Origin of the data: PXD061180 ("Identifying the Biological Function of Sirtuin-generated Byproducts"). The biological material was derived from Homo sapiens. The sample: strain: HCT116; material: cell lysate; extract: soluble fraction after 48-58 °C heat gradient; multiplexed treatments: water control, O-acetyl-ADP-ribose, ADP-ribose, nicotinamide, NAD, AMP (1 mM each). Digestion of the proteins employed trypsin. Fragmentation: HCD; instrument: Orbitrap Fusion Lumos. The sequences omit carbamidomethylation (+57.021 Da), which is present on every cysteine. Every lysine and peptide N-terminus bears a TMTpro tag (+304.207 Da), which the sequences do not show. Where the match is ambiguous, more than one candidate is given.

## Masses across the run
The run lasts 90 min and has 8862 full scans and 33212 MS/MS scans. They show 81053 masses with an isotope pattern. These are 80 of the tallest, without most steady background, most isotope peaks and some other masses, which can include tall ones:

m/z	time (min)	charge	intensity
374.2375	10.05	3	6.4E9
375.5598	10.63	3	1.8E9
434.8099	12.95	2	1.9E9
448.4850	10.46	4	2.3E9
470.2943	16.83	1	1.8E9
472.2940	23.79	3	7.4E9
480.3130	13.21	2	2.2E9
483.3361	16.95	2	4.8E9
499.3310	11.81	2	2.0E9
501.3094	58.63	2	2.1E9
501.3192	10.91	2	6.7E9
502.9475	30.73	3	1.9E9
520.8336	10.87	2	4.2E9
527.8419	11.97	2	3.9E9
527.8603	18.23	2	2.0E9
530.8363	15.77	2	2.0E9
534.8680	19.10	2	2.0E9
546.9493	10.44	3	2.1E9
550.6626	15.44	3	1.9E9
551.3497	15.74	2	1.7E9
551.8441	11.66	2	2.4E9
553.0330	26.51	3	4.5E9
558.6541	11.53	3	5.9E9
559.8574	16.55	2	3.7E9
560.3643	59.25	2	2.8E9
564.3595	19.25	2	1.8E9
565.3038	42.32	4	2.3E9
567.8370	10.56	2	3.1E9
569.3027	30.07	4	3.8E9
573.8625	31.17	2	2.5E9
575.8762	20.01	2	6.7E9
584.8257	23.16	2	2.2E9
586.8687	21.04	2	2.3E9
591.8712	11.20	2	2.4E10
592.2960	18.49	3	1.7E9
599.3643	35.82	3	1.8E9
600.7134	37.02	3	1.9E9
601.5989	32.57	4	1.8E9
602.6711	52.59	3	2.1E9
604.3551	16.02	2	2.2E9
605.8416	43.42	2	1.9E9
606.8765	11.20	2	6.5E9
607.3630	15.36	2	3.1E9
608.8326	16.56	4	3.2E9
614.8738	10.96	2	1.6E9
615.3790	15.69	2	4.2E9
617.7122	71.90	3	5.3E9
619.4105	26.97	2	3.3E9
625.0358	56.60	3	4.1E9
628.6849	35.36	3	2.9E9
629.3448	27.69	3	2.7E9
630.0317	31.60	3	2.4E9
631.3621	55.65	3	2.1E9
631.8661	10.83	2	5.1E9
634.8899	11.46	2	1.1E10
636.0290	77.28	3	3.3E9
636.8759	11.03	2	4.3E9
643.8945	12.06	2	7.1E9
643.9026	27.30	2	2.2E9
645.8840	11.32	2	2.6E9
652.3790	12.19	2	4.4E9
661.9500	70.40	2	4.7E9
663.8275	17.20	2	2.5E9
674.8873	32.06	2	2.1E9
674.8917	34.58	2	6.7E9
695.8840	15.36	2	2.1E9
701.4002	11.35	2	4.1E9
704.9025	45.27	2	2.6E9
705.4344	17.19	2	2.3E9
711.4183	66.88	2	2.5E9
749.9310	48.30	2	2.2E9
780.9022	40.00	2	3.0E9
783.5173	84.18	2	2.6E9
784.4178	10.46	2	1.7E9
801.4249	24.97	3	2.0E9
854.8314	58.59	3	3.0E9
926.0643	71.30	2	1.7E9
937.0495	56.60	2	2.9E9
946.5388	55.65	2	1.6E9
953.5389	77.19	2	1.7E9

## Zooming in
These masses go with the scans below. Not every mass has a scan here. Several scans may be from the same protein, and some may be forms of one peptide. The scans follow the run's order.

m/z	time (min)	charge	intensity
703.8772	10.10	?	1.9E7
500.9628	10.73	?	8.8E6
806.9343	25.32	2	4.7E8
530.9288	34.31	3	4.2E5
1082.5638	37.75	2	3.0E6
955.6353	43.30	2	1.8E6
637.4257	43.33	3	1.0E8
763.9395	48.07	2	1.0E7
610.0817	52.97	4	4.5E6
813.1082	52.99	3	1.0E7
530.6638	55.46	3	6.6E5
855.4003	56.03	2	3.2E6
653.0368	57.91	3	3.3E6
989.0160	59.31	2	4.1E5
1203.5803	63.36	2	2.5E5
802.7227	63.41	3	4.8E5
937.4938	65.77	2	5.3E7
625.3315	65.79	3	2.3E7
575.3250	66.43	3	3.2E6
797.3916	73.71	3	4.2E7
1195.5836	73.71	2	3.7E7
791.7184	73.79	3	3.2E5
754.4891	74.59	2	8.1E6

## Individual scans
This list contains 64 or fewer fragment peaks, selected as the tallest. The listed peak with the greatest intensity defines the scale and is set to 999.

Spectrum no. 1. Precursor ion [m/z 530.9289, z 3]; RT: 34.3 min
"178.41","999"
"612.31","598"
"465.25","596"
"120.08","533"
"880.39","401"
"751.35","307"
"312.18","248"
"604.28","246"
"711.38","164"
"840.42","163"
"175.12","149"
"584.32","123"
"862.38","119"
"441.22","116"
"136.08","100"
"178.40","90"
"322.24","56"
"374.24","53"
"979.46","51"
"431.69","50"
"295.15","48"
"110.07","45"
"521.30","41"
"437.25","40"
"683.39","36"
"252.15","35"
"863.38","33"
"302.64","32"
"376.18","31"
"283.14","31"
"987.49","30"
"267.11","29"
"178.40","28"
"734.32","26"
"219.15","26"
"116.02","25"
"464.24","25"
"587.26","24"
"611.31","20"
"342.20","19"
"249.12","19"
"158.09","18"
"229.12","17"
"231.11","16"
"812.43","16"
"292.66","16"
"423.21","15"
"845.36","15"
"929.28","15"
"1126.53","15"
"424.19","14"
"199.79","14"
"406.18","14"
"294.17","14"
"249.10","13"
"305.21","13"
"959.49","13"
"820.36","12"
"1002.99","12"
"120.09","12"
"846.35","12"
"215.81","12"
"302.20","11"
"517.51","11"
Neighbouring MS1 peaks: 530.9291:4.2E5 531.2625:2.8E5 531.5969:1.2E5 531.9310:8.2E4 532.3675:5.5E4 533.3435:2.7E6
Fragment annotation: 110.07 = immonium H, 120.08 = immonium F, 136.08 = immonium Y, 158.09 = y1-NH3, 175.12 = y1, 229.12 = int(VE), 249.10 = int(EH-H2O), 267.11 = int(EH), 294.17 = y2-H2O, 295.15 = y2-NH3, 302.64 = y4^2, 305.21 = intact tag, 312.18 = y2, 376.18 = y5^2, 423.21 = y3-H2O, 424.19 = y3-NH3, 431.69 = y6-H2O^2, 437.25 = a1, 441.22 = y3, 465.25 = b1, 584.32 = a2, 587.26 = y4-NH3, 604.28 = y4, 612.31 = b2, 683.39 = a3, 711.38 = b3, 734.32 = y5-NH3, 751.35 = y5, 812.43 = a4, 840.42 = b4, 862.38 = y6-H2O, 863.38 = y6-NH3, 880.39 = y6, 959.49 = a5, 979.46 = y7, 987.49 = b5, 1126.53 = y8
Likeliest peptide: CFVEFYEHR (almost certain)
From: Nucleolysin TIAR (TIAL1, Q01085)

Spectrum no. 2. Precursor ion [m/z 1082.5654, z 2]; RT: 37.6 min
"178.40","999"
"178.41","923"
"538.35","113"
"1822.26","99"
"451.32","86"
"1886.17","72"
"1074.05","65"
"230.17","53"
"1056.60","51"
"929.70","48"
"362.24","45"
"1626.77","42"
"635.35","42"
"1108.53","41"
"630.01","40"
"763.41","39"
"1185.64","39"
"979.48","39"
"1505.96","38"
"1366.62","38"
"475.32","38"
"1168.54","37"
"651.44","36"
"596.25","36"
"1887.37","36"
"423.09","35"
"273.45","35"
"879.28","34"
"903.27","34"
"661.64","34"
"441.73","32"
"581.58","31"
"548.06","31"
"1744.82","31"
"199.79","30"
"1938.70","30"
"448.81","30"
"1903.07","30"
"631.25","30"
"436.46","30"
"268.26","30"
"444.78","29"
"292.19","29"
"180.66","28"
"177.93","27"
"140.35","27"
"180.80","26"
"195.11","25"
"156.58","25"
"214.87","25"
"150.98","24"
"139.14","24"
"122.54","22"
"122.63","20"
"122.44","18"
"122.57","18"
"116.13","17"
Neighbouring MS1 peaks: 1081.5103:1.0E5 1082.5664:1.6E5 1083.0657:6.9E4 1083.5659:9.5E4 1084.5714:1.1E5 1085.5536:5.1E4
Fragment annotation: 362.24 = b1, 451.32 = y1, 475.32 = b2, 538.35 = y2, 635.35 = b3, 651.44 = y3, 763.41 = b4, 979.48 = b6, 1056.60 = y7, 1074.05 = precursor-NH3^2, 1108.53 = b7, 1185.64 = y8, 1366.62 = b10, 1626.77 = b12
Likeliest peptide: GICQSEENGSFLSK (almost certain)
From: DENN domain-containing protein 10 (DENND10, Q8TCE6) (or a close relative)

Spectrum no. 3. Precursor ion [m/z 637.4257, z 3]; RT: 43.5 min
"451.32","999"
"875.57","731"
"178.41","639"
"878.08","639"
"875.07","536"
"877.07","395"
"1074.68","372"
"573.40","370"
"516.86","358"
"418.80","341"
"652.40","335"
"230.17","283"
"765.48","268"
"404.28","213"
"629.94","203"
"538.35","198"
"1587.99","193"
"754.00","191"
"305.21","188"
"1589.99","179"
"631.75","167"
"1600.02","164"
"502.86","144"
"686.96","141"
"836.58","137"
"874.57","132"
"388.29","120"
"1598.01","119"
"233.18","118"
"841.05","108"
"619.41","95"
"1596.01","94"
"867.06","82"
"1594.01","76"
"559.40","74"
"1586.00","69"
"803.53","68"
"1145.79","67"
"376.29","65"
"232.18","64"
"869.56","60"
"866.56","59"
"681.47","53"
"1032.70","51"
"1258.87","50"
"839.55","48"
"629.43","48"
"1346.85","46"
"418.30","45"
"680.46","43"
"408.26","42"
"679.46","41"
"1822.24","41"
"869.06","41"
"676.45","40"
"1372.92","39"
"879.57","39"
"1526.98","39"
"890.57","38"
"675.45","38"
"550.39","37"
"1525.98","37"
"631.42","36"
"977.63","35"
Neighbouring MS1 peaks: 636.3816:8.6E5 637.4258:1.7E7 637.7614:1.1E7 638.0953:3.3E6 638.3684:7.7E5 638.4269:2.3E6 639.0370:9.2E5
Fragment annotation: 305.21 = intact tag, 376.29 = a1, 404.28 = b1, 418.80 = b2^2, 451.32 = y1, 516.86 = b4^2, 538.35 = y2, 573.40 = b5^2, 629.43 = int(KPV), 629.94 = b6^2, 631.42 = precursor-H2O^3, 631.75 = precursor-NH3^3, 652.40 = y3, 686.96 = b7^2, 754.00 = y8^2, 765.48 = y4, 836.58 = b2, 977.63 = y6, 1032.70 = b4, 1074.68 = y7, 1145.79 = b5, 1258.87 = b6, 1372.92 = b7
Likeliest peptide: VKPVLLNSK (almost certain)
From: Epidermal growth factor receptor substrate 15 (EPS15, P42566)

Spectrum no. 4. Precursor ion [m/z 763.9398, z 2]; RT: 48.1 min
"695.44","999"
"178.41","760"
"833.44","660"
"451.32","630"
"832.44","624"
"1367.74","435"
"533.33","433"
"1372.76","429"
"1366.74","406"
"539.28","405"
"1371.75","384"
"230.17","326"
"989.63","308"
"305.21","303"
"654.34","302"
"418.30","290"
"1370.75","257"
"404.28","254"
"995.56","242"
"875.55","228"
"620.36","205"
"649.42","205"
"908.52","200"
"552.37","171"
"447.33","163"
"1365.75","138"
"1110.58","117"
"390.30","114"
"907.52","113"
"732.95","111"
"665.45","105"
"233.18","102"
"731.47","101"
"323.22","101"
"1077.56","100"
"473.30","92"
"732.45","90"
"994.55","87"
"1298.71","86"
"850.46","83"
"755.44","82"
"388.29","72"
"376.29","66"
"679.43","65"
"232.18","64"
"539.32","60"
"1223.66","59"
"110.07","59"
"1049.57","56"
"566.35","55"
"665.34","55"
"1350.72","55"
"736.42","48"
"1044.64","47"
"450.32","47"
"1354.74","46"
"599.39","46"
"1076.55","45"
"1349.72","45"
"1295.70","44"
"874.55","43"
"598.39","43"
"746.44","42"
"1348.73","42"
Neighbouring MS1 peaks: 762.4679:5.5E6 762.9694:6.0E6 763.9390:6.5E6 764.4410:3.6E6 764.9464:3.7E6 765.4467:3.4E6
Fragment annotation: 305.21 = intact tag, 390.30 = a1, 418.30 = b1, 451.32 = y1, 533.33 = b2, 598.39 = y2, 620.36 = b3, 695.44 = y3, 832.44 = b5, 833.44 = b5 iso1, 907.52 = y5, 994.55 = y6, 1076.55 = b7
Likeliest peptide: LDSPDPFK (almost certain)
From: Epidermal growth factor receptor substrate 15 (EPS15, P42566)

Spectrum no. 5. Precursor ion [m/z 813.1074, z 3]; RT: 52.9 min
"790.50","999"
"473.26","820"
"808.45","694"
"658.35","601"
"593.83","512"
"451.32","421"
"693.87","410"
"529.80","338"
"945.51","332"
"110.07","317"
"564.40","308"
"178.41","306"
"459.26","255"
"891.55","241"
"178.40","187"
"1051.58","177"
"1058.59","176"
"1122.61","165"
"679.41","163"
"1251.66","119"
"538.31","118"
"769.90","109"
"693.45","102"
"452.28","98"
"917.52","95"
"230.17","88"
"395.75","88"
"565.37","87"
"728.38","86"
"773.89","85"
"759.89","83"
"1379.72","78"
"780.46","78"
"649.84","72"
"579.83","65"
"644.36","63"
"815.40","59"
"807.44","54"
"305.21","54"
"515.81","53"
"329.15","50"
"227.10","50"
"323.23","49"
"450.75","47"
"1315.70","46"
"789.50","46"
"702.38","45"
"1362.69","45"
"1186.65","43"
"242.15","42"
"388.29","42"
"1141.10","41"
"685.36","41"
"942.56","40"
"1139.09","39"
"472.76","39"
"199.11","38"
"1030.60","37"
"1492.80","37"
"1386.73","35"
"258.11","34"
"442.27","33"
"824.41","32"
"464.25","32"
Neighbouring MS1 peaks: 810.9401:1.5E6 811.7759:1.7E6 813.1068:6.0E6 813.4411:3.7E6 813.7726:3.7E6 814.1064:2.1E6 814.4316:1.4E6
Fragment annotation: 110.07 = immonium H, 199.11 = int(TP), 227.10 = int(PE), 242.15 = int(LQ), 258.11 = int(QE), 305.21 = intact tag, 329.15 = int(QEA), 395.75 = y4^2, 451.32 = y1, 452.28 = b1, 464.25 = b5-H2O^2, 473.26 = b5^2, 529.80 = b6^2, 564.40 = y2, 565.37 = b2, 593.83 = b7^2, 649.84 = b8-NH3^2, 658.35 = b8^2, 679.41 = b3, 685.36 = b9-NH3^2, 693.45 = y3, 693.87 = b9^2, 773.89 = b10^2, 780.46 = a4, 790.50 = y4, 808.45 = b4, 815.40 = b11-H2O^2, 824.41 = b11^2, 891.55 = y5, 917.52 = a5, 945.51 = b5, 1030.60 = a6, 1051.58 = y6, 1058.59 = b6, 1122.61 = y7, 1186.65 = b7, 1251.66 = y8, 1315.70 = b8, 1362.69 = y9-NH3, 1379.72 = y9, 1386.73 = b9, 1492.80 = y10
Likeliest peptide: FLNEHLQEACTPELK (almost certain)
From: Activating signal cointegrator 1 complex subunit 3 (ASCC3, Q8N3C0)

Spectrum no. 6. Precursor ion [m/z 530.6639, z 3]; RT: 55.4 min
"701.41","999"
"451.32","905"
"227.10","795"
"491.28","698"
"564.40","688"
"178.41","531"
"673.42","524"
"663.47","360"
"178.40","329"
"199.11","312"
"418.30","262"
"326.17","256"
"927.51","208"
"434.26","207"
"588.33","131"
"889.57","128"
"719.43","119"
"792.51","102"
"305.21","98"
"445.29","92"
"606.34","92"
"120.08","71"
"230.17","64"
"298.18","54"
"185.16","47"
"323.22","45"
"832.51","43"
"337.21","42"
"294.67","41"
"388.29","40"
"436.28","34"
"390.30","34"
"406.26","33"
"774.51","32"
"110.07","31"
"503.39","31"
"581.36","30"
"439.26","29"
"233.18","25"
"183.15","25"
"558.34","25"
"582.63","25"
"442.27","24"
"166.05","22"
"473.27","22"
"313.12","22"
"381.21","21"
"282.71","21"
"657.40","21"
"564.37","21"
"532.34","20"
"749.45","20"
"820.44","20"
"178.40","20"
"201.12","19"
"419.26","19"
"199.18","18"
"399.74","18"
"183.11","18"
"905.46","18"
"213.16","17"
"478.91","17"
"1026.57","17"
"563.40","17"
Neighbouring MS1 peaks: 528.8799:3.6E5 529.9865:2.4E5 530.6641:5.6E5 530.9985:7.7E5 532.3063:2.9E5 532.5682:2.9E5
Fragment annotation: 185.16 = int(VL-CO), 199.11 = int(PE-CO), 213.16 = int(VL), 227.10 = int(PE), 282.71 = y2^2, 305.21 = intact tag, 326.17 = int(PEV), 406.26 = a1, 434.26 = b1, 436.28 = y5-H2O^2, 439.26 = int(IPEV), 445.29 = y5^2, 451.32 = y1, 473.27 = b2-H2O, 491.28 = b2, 564.40 = y2, 588.33 = b3, 663.47 = y3, 673.42 = a4, 701.41 = b4, 774.51 = y4-H2O, 792.51 = y4, 889.57 = y5, 927.51 = b6, 1026.57 = b7
Likeliest peptide: EGPIPEVLK (almost certain)
From: Cathepsin D (CTSD, P07339)

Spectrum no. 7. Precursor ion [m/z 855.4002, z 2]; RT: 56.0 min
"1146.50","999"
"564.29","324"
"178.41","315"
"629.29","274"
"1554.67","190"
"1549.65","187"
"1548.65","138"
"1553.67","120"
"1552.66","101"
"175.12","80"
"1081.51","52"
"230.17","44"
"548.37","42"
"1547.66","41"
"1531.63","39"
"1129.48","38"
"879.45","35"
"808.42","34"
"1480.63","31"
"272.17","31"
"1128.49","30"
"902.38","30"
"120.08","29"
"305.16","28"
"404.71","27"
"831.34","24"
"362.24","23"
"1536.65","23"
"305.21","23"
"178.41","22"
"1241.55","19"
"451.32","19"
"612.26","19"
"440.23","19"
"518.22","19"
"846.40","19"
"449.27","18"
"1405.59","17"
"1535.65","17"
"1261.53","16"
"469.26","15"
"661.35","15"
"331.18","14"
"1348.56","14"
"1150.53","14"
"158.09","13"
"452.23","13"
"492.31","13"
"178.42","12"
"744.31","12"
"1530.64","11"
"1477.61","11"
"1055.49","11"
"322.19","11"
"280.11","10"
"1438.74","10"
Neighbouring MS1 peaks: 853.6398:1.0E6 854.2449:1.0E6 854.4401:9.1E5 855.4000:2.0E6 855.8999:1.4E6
Fragment annotation: 120.08 = immonium F, 158.09 = y1-NH3, 175.12 = y1, 305.16 = y2-NH3, 305.21 = intact tag, 322.19 = y2, 362.24 = b1, 449.27 = b2, 452.23 = y3-NH3, 469.26 = y3, 518.22 = int(PFASD), 564.29 = b3, 612.26 = y4-NH3, 629.29 = y4, 661.35 = b4, 744.31 = y5, 808.42 = b5, 831.34 = y6, 846.40 = precursor-H2O^2, 879.45 = b6, 902.38 = y7, 1081.51 = b8, 1128.49 = y9-H2O, 1129.48 = y9-NH3, 1146.50 = y9, 1241.55 = b9, 1261.53 = y10, 1348.56 = y11
Likeliest peptide: GSDPFASDCFFR (almost certain)
From: Epidermal growth factor receptor substrate 15 (EPS15, P42566)

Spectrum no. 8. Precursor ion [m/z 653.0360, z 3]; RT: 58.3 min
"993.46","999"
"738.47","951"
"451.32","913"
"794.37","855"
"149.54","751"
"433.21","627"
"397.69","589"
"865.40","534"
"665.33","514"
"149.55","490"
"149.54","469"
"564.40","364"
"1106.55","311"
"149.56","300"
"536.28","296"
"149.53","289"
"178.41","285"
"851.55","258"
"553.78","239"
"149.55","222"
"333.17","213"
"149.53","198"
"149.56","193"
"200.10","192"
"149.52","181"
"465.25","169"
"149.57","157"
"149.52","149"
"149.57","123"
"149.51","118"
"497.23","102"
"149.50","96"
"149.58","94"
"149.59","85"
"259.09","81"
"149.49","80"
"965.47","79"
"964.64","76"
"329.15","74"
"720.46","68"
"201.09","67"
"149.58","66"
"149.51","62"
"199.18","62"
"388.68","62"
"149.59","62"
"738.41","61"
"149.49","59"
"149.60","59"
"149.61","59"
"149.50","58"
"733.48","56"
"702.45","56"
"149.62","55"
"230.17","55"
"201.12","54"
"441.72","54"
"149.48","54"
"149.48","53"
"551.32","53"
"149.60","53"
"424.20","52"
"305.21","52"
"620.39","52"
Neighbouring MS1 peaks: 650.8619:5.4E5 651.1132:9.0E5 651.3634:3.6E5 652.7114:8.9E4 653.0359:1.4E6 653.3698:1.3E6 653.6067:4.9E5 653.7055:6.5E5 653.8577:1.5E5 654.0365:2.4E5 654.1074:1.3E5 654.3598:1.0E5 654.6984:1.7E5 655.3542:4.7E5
Fragment annotation: 200.10 = int(AQ), 201.09 = int(AE), 201.12 = int(IS), 259.09 = int(EE), 305.21 = intact tag, 329.15 = int(EAQ), 451.32 = y1, 465.25 = b1, 536.28 = b2, 564.40 = y2, 665.33 = b3, 720.46 = y4-H2O, 738.41 = y11-NH3^2, 738.47 = y4, 794.37 = b4, 851.55 = y5, 865.40 = b5, 964.64 = y6, 965.47 = a6, 993.46 = b6, 1106.55 = b7
Likeliest peptide: CAEEAQLISSLK (almost certain)
From: Epidermal growth factor receptor substrate 15 (EPS15, P42566)

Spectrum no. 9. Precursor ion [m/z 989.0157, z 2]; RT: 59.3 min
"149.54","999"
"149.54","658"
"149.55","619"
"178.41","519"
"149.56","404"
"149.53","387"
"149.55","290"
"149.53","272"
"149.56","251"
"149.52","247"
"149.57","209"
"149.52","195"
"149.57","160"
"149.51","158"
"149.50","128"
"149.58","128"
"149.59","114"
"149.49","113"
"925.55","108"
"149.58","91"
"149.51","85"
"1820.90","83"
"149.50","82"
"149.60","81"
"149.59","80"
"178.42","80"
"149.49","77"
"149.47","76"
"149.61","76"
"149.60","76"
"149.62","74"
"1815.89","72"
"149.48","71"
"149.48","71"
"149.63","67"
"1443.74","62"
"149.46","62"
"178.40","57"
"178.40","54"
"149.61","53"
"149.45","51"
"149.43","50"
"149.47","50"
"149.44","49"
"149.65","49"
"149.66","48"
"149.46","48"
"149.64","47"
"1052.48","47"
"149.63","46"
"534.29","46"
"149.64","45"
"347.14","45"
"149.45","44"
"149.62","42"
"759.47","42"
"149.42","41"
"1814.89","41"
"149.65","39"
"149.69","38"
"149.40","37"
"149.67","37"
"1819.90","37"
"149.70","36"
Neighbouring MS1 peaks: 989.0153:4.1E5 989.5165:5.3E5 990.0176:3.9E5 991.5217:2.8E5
Fragment annotation: no assignments
Likeliest peptide: unknown

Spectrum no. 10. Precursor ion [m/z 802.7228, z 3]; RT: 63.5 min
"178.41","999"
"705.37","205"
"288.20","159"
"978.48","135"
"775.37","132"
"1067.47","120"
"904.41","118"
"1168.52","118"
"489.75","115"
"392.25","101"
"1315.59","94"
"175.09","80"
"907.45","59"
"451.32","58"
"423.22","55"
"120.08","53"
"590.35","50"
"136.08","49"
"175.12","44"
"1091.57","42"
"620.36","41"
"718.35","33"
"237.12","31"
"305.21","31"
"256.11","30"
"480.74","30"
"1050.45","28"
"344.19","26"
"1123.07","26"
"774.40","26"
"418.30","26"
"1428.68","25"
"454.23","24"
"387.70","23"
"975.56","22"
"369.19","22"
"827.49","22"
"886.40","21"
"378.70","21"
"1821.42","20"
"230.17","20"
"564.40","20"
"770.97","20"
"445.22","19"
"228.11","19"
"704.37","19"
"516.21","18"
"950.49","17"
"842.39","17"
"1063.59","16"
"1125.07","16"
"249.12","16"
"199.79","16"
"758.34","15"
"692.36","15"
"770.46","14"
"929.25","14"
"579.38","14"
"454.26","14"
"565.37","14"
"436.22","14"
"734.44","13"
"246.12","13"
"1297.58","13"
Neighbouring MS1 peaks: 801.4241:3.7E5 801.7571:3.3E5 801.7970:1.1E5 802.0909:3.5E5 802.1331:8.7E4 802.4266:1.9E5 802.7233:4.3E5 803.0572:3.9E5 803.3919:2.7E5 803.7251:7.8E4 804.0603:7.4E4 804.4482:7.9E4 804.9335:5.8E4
Fragment annotation: 120.08 = immonium F, 136.08 = immonium Y, 175.12 = y1, 249.12 = int(FT), 288.20 = y2, 305.21 = intact tag, 392.25 = b1, 516.21 = int(PTDW(+15.99)), 590.35 = b3, 705.37 = b4, 718.35 = y6, 758.34 = y7-NH3, 775.37 = y7, 842.39 = y14-H2O^2, 886.40 = y8-H2O, 904.41 = y8, 907.45 = b5, 950.49 = a6, 978.48 = b6, 1050.45 = y9-NH3, 1067.47 = y9, 1091.57 = b7, 1168.52 = y10, 1297.58 = y11-H2O, 1315.59 = y11, 1428.68 = y12
Likeliest peptide: SPTDW(+15.99)ALFTYEGNSNDIR (highly likely)
From: Drebrin-like protein (DBNL, Q9UJU6)

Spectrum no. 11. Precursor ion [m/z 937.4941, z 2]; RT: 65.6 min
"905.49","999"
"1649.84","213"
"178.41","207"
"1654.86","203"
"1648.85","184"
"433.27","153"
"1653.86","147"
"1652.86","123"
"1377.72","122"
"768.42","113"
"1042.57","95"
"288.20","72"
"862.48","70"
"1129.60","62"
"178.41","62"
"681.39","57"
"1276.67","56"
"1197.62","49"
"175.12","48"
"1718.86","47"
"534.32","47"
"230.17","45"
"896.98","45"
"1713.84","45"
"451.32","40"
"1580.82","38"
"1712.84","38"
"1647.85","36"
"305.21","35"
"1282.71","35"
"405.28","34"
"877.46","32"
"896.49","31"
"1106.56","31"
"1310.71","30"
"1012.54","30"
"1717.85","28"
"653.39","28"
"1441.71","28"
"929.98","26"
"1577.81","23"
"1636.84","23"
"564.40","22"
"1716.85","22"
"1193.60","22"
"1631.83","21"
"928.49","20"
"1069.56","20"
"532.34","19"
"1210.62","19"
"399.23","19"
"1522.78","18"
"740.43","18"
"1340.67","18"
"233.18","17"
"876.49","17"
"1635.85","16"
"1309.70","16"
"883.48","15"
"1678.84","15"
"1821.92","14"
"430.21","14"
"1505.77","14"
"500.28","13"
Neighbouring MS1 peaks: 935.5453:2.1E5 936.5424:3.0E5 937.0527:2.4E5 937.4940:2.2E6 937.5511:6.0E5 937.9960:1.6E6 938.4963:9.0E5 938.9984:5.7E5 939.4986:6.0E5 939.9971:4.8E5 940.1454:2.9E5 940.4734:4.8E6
Fragment annotation: 175.12 = y1, 288.20 = y2, 305.21 = intact tag, 399.23 = y3-H2O, 405.28 = a1, 433.27 = b1, 500.28 = y4-CH4SO, 534.32 = b2, 653.39 = a3, 681.39 = b3, 740.43 = a4, 768.42 = b4, 905.49 = precursor-CH4SO^2, 928.49 = precursor-H2O^2, 1012.54 = b6, 1042.57 = y9-CH4SO, 1069.56 = b7, 1106.56 = y9, 1129.60 = y10-CH4SO, 1193.60 = y10, 1197.62 = b8, 1276.67 = y11-CH4SO, 1282.71 = a9, 1310.71 = b9, 1340.67 = y11, 1377.72 = y12-CH4SO, 1441.71 = y12, 1522.78 = b11-CH4SO
Likeliest peptide: QTFSPFGQIM(+15.99)EIR (almost certain)
From: Nucleolysin TIAR (TIAL1, Q01085) (or a close relative)

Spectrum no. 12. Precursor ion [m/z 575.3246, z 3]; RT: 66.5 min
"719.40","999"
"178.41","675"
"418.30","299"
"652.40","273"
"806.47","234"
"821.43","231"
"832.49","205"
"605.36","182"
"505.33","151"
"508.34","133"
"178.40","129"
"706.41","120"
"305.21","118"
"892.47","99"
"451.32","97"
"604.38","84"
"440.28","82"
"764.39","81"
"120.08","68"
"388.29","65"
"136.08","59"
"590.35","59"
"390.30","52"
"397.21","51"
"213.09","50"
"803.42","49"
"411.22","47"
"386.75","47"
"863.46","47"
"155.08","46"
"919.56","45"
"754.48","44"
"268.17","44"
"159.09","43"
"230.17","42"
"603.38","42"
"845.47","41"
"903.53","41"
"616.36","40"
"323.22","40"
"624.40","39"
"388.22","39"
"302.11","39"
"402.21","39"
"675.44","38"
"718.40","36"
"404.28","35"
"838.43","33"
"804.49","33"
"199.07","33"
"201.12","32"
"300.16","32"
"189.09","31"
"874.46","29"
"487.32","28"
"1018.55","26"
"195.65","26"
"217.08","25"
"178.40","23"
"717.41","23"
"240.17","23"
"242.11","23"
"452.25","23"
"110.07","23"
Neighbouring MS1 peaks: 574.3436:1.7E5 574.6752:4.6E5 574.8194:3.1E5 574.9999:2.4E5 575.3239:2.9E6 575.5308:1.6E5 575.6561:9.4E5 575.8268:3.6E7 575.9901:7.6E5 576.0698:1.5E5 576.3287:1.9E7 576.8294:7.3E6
Fragment annotation: 159.09 = immonium W, 189.09 = int(DT-CO), 199.07 = int(TD(-18.01)), 217.08 = int(DT), 300.16 = int(DLA), 302.11 = int(WD), 305.21 = intact tag, 390.30 = a1, 402.21 = y5-H2O^2, 411.22 = y5^2, 418.30 = b1, 451.32 = y1, 508.34 = y2, 604.38 = b2, 605.36 = y3, 706.41 = y4, 719.40 = b3, 803.42 = y5-H2O, 804.49 = a4, 821.43 = y5, 832.49 = b4, 874.46 = y6-H2O, 892.47 = y6, 903.53 = b5, 1018.55 = b6
Likeliest peptide: IWDLADTD(-18.01)GK (highly likely)
From: Epidermal growth factor receptor substrate 15 (EPS15, P42566)

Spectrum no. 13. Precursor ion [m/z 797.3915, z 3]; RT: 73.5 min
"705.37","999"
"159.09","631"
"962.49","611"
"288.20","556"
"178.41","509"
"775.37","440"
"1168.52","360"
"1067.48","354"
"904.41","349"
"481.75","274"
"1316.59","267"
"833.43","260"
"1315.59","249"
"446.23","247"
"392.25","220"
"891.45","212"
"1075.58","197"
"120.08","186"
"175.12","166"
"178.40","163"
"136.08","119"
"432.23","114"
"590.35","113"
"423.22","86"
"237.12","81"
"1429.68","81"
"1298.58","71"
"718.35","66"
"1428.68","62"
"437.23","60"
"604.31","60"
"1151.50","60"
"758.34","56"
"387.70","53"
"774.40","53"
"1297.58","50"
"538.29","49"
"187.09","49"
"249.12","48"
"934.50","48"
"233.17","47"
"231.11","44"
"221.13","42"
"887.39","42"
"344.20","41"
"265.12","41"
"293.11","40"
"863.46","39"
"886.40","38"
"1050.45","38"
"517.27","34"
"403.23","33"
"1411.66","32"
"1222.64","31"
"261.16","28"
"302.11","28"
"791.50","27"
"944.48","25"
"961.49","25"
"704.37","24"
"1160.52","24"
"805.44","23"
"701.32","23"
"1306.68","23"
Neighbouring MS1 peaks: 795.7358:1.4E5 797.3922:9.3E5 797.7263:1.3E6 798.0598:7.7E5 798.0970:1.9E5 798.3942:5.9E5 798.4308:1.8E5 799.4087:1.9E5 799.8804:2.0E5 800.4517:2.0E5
Against scan 10, this peptide measures about 15.99 Da lighter. The peaks in common include scan 10's y2, y6, y7, y8, y9, y10, y11 and y12. Shifted by that mass: that scan's b5 to 891.45, b6 to 962.49, b7 to 1075.58.
Fragment annotation: 120.08 = immonium F, 136.08 = immonium Y, 159.09 = immonium W, 175.12 = y1, 221.13 = int(FT-CO), 231.11 = int(FT-H2O), 233.17 = int(LF-CO), 237.12 = int(TY-CO), 249.12 = int(FT), 261.16 = int(LF), 265.12 = int(TY), 288.20 = y2, 293.11 = int(YE), 302.11 = int(DW), 392.25 = b1, 403.23 = y3, 517.27 = y4, 590.35 = b3, 604.31 = y5, 701.32 = y6-NH3, 705.37 = b4, 718.35 = y6, 758.34 = y7-NH3, 775.37 = y7, 863.46 = a5, 886.40 = y8-H2O, 887.39 = y8-NH3, 891.45 = b5, 904.41 = y8, 934.50 = a6, 944.48 = b6-H2O, 962.49 = b6, 1050.45 = y9-NH3, 1067.48 = y9, 1075.58 = b7, 1151.50 = y10-NH3, 1168.52 = y10, 1222.64 = b8, 1297.58 = y11-H2O, 1298.58 = y11-H2O iso1, 1315.59 = y11, 1316.59 = y11 iso1, 1428.68 = y12, 1429.68 = y12 iso1
Likeliest peptide: SPTDWALFTYEGNSNDIR (almost certain)
From: Drebrin-like protein (DBNL, Q9UJU6)

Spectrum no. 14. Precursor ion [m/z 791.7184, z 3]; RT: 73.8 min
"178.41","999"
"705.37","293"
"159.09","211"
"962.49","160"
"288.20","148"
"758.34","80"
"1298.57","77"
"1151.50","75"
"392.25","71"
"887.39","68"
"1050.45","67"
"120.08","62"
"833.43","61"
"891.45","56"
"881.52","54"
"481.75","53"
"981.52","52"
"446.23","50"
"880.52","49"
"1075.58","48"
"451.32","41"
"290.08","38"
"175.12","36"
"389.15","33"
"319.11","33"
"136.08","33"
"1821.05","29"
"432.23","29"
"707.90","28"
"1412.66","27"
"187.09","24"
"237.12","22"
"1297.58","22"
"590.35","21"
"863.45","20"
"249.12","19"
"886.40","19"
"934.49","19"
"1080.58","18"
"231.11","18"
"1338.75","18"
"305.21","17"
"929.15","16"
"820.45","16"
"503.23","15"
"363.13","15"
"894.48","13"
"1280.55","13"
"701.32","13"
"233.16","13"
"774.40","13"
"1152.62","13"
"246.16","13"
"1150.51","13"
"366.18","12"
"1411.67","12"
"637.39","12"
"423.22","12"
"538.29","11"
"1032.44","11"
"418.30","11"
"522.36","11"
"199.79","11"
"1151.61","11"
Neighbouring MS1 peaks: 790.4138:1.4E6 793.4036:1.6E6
Fragment annotation: 120.08 = immonium F, 136.08 = immonium Y, 159.09 = immonium W, 175.12 = y1, 231.11 = int(FT-H2O), 249.12 = int(FT), 288.20 = y2, 305.21 = intact tag, 392.25 = b1, 590.35 = b3, 701.32 = y6, 705.37 = b4, 758.34 = y7, 863.45 = a5, 887.39 = y8, 891.45 = b5, 934.49 = a6, 962.49 = b6, 1032.44 = y9-H2O, 1050.45 = y9, 1075.58 = b7, 1151.50 = y10, 1280.55 = y11-H2O, 1298.57 = y11
Likeliest peptide: SPTDWALFTYEGN(-17.03)SNDIR (less likely); SPTDWALFTYEGNSN(-17.03)DIR (less likely)
Localization is not certain.
From: Drebrin-like protein (DBNL, Q9UJU6), if the peptide is right

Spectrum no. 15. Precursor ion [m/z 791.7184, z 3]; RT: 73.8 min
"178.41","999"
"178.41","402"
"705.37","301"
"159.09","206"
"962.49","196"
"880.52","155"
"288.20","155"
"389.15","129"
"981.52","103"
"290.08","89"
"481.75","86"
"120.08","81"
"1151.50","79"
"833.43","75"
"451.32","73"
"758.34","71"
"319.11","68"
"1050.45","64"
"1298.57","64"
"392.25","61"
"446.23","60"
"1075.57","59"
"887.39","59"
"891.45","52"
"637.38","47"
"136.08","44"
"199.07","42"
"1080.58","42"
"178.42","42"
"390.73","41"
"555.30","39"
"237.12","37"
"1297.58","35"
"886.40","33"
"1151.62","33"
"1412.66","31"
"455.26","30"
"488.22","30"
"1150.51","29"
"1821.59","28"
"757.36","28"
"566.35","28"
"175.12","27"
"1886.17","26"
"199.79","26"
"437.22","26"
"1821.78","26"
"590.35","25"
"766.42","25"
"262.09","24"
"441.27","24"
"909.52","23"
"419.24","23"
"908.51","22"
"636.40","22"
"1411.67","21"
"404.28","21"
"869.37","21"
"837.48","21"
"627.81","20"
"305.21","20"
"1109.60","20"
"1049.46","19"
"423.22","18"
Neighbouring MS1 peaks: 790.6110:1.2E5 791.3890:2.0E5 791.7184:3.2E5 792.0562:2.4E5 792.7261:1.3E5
Fragment annotation: 120.08 = immonium F, 136.08 = immonium Y, 159.09 = immonium W, 175.12 = y1, 288.20 = y2, 305.21 = intact tag, 392.25 = b1, 590.35 = b3, 705.37 = b4, 758.34 = y7, 869.37 = y8-H2O, 887.39 = y8, 891.45 = b5, 962.49 = b6, 1050.45 = y9, 1075.57 = b7, 1151.50 = y10, 1298.57 = y11
Likeliest peptide: SPTDWALFTYEGN(-17.03)SNDIR (less likely); SPTDWALFTYEGNSN(-17.03)DIR (less likely)
Localization is not certain.
From: Drebrin-like protein (DBNL, Q9UJU6), if the peptide is right

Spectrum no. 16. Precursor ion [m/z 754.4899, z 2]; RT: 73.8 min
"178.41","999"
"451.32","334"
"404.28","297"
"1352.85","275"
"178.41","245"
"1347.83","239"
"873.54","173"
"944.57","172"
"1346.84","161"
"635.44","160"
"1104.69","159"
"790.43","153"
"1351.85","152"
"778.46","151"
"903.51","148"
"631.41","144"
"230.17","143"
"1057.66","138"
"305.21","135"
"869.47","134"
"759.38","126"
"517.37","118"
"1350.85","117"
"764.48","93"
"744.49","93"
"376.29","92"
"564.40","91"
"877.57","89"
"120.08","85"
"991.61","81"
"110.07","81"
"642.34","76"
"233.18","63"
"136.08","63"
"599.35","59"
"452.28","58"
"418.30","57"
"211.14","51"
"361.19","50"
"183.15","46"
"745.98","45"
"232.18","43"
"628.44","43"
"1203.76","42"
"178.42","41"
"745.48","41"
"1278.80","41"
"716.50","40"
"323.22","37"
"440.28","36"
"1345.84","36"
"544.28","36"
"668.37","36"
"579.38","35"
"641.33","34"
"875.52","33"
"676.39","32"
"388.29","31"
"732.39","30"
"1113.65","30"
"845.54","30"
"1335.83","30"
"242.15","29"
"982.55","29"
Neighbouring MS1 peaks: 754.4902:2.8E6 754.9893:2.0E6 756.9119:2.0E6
Fragment annotation: 305.21 = intact tag, 376.29 = a1, 404.28 = b1, 451.32 = y1, 517.37 = b2, 564.40 = y2, 631.41 = b3, 635.44 = y3, 716.50 = a4, 744.49 = b4, 745.48 = precursor-H2O^2, 745.98 = precursor-NH3^2, 764.48 = y4, 845.54 = a5, 873.54 = b5, 877.57 = y5, 944.57 = b6, 991.61 = y6, 1057.66 = b7, 1104.69 = y7
Likeliest peptide: VLNLEALK (almost certain)
From: DENN domain-containing protein 10 (DENND10, Q8TCE6) (or a close relative)

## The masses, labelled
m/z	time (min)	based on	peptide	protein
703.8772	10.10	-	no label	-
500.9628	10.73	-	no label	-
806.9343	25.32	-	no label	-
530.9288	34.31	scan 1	CFVEFYEHR	TIAL1
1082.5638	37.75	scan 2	GICQSEENGSFLSK	DENND10 (or a close relative)
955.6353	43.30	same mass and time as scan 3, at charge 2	VKPVLLNSK	EPS15
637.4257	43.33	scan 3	VKPVLLNSK	EPS15
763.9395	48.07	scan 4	LDSPDPFK	EPS15
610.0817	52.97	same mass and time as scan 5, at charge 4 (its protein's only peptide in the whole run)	FLNEHLQEACTPELK	ASCC3 (rests on one peptide)
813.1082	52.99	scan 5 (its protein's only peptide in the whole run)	FLNEHLQEACTPELK	ASCC3 (rests on one peptide)
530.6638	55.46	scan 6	EGPIPEVLK	CTSD
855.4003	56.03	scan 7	GSDPFASDCFFR	EPS15
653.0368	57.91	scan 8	CAEEAQLISSLK	EPS15
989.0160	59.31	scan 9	no label	-
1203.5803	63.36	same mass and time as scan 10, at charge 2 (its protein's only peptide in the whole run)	SPTDW(+15.99)ALFTYEGNSNDIR	DBNL (rests on one peptide)
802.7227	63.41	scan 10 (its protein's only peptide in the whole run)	SPTDW(+15.99)ALFTYEGNSNDIR	DBNL (rests on one peptide)
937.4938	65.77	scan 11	QTFSPFGQIM(+15.99)EIR	TIAL1 (or a close relative)
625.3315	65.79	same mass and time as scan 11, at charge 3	QTFSPFGQIM(+15.99)EIR	TIAL1 (or a close relative)
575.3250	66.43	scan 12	IWDLADTD(-18.01)GK	EPS15
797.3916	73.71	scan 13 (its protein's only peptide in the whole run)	SPTDWALFTYEGNSNDIR	DBNL (rests on one peptide)
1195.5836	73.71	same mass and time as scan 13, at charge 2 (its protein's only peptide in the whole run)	SPTDWALFTYEGNSNDIR	DBNL (rests on one peptide)
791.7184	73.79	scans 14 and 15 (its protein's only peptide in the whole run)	SPTDWALFTYEGN(-17.03)SNDIR (only a guess)	DBNL, if the peptide is right (rests on one peptide)
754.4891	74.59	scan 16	VLNLEALK	DENND10 (or a close relative)

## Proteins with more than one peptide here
- Scans 1 and 11: 2 peptides of Nucleolysin TIAR (TIAL1, Q01085). These scans cover residues 51-59 and 223-235 of its 375 residues. 1 of the peptides could also come from a close relative.
- Scans 2 and 16: 2 peptides of DENN domain-containing protein 10 (DENND10, Q8TCE6). These scans cover residues 133-146 and 326-333 of its 357 residues. Each could also come from a close relative.
- Scans 3, 4, 7, 8 and 12: 5 peptides of Epidermal growth factor receptor substrate 15 (EPS15, P42566). These scans cover residues 56-65, 151-159, 419-430, 649-660 and 794-801 of its 896 residues.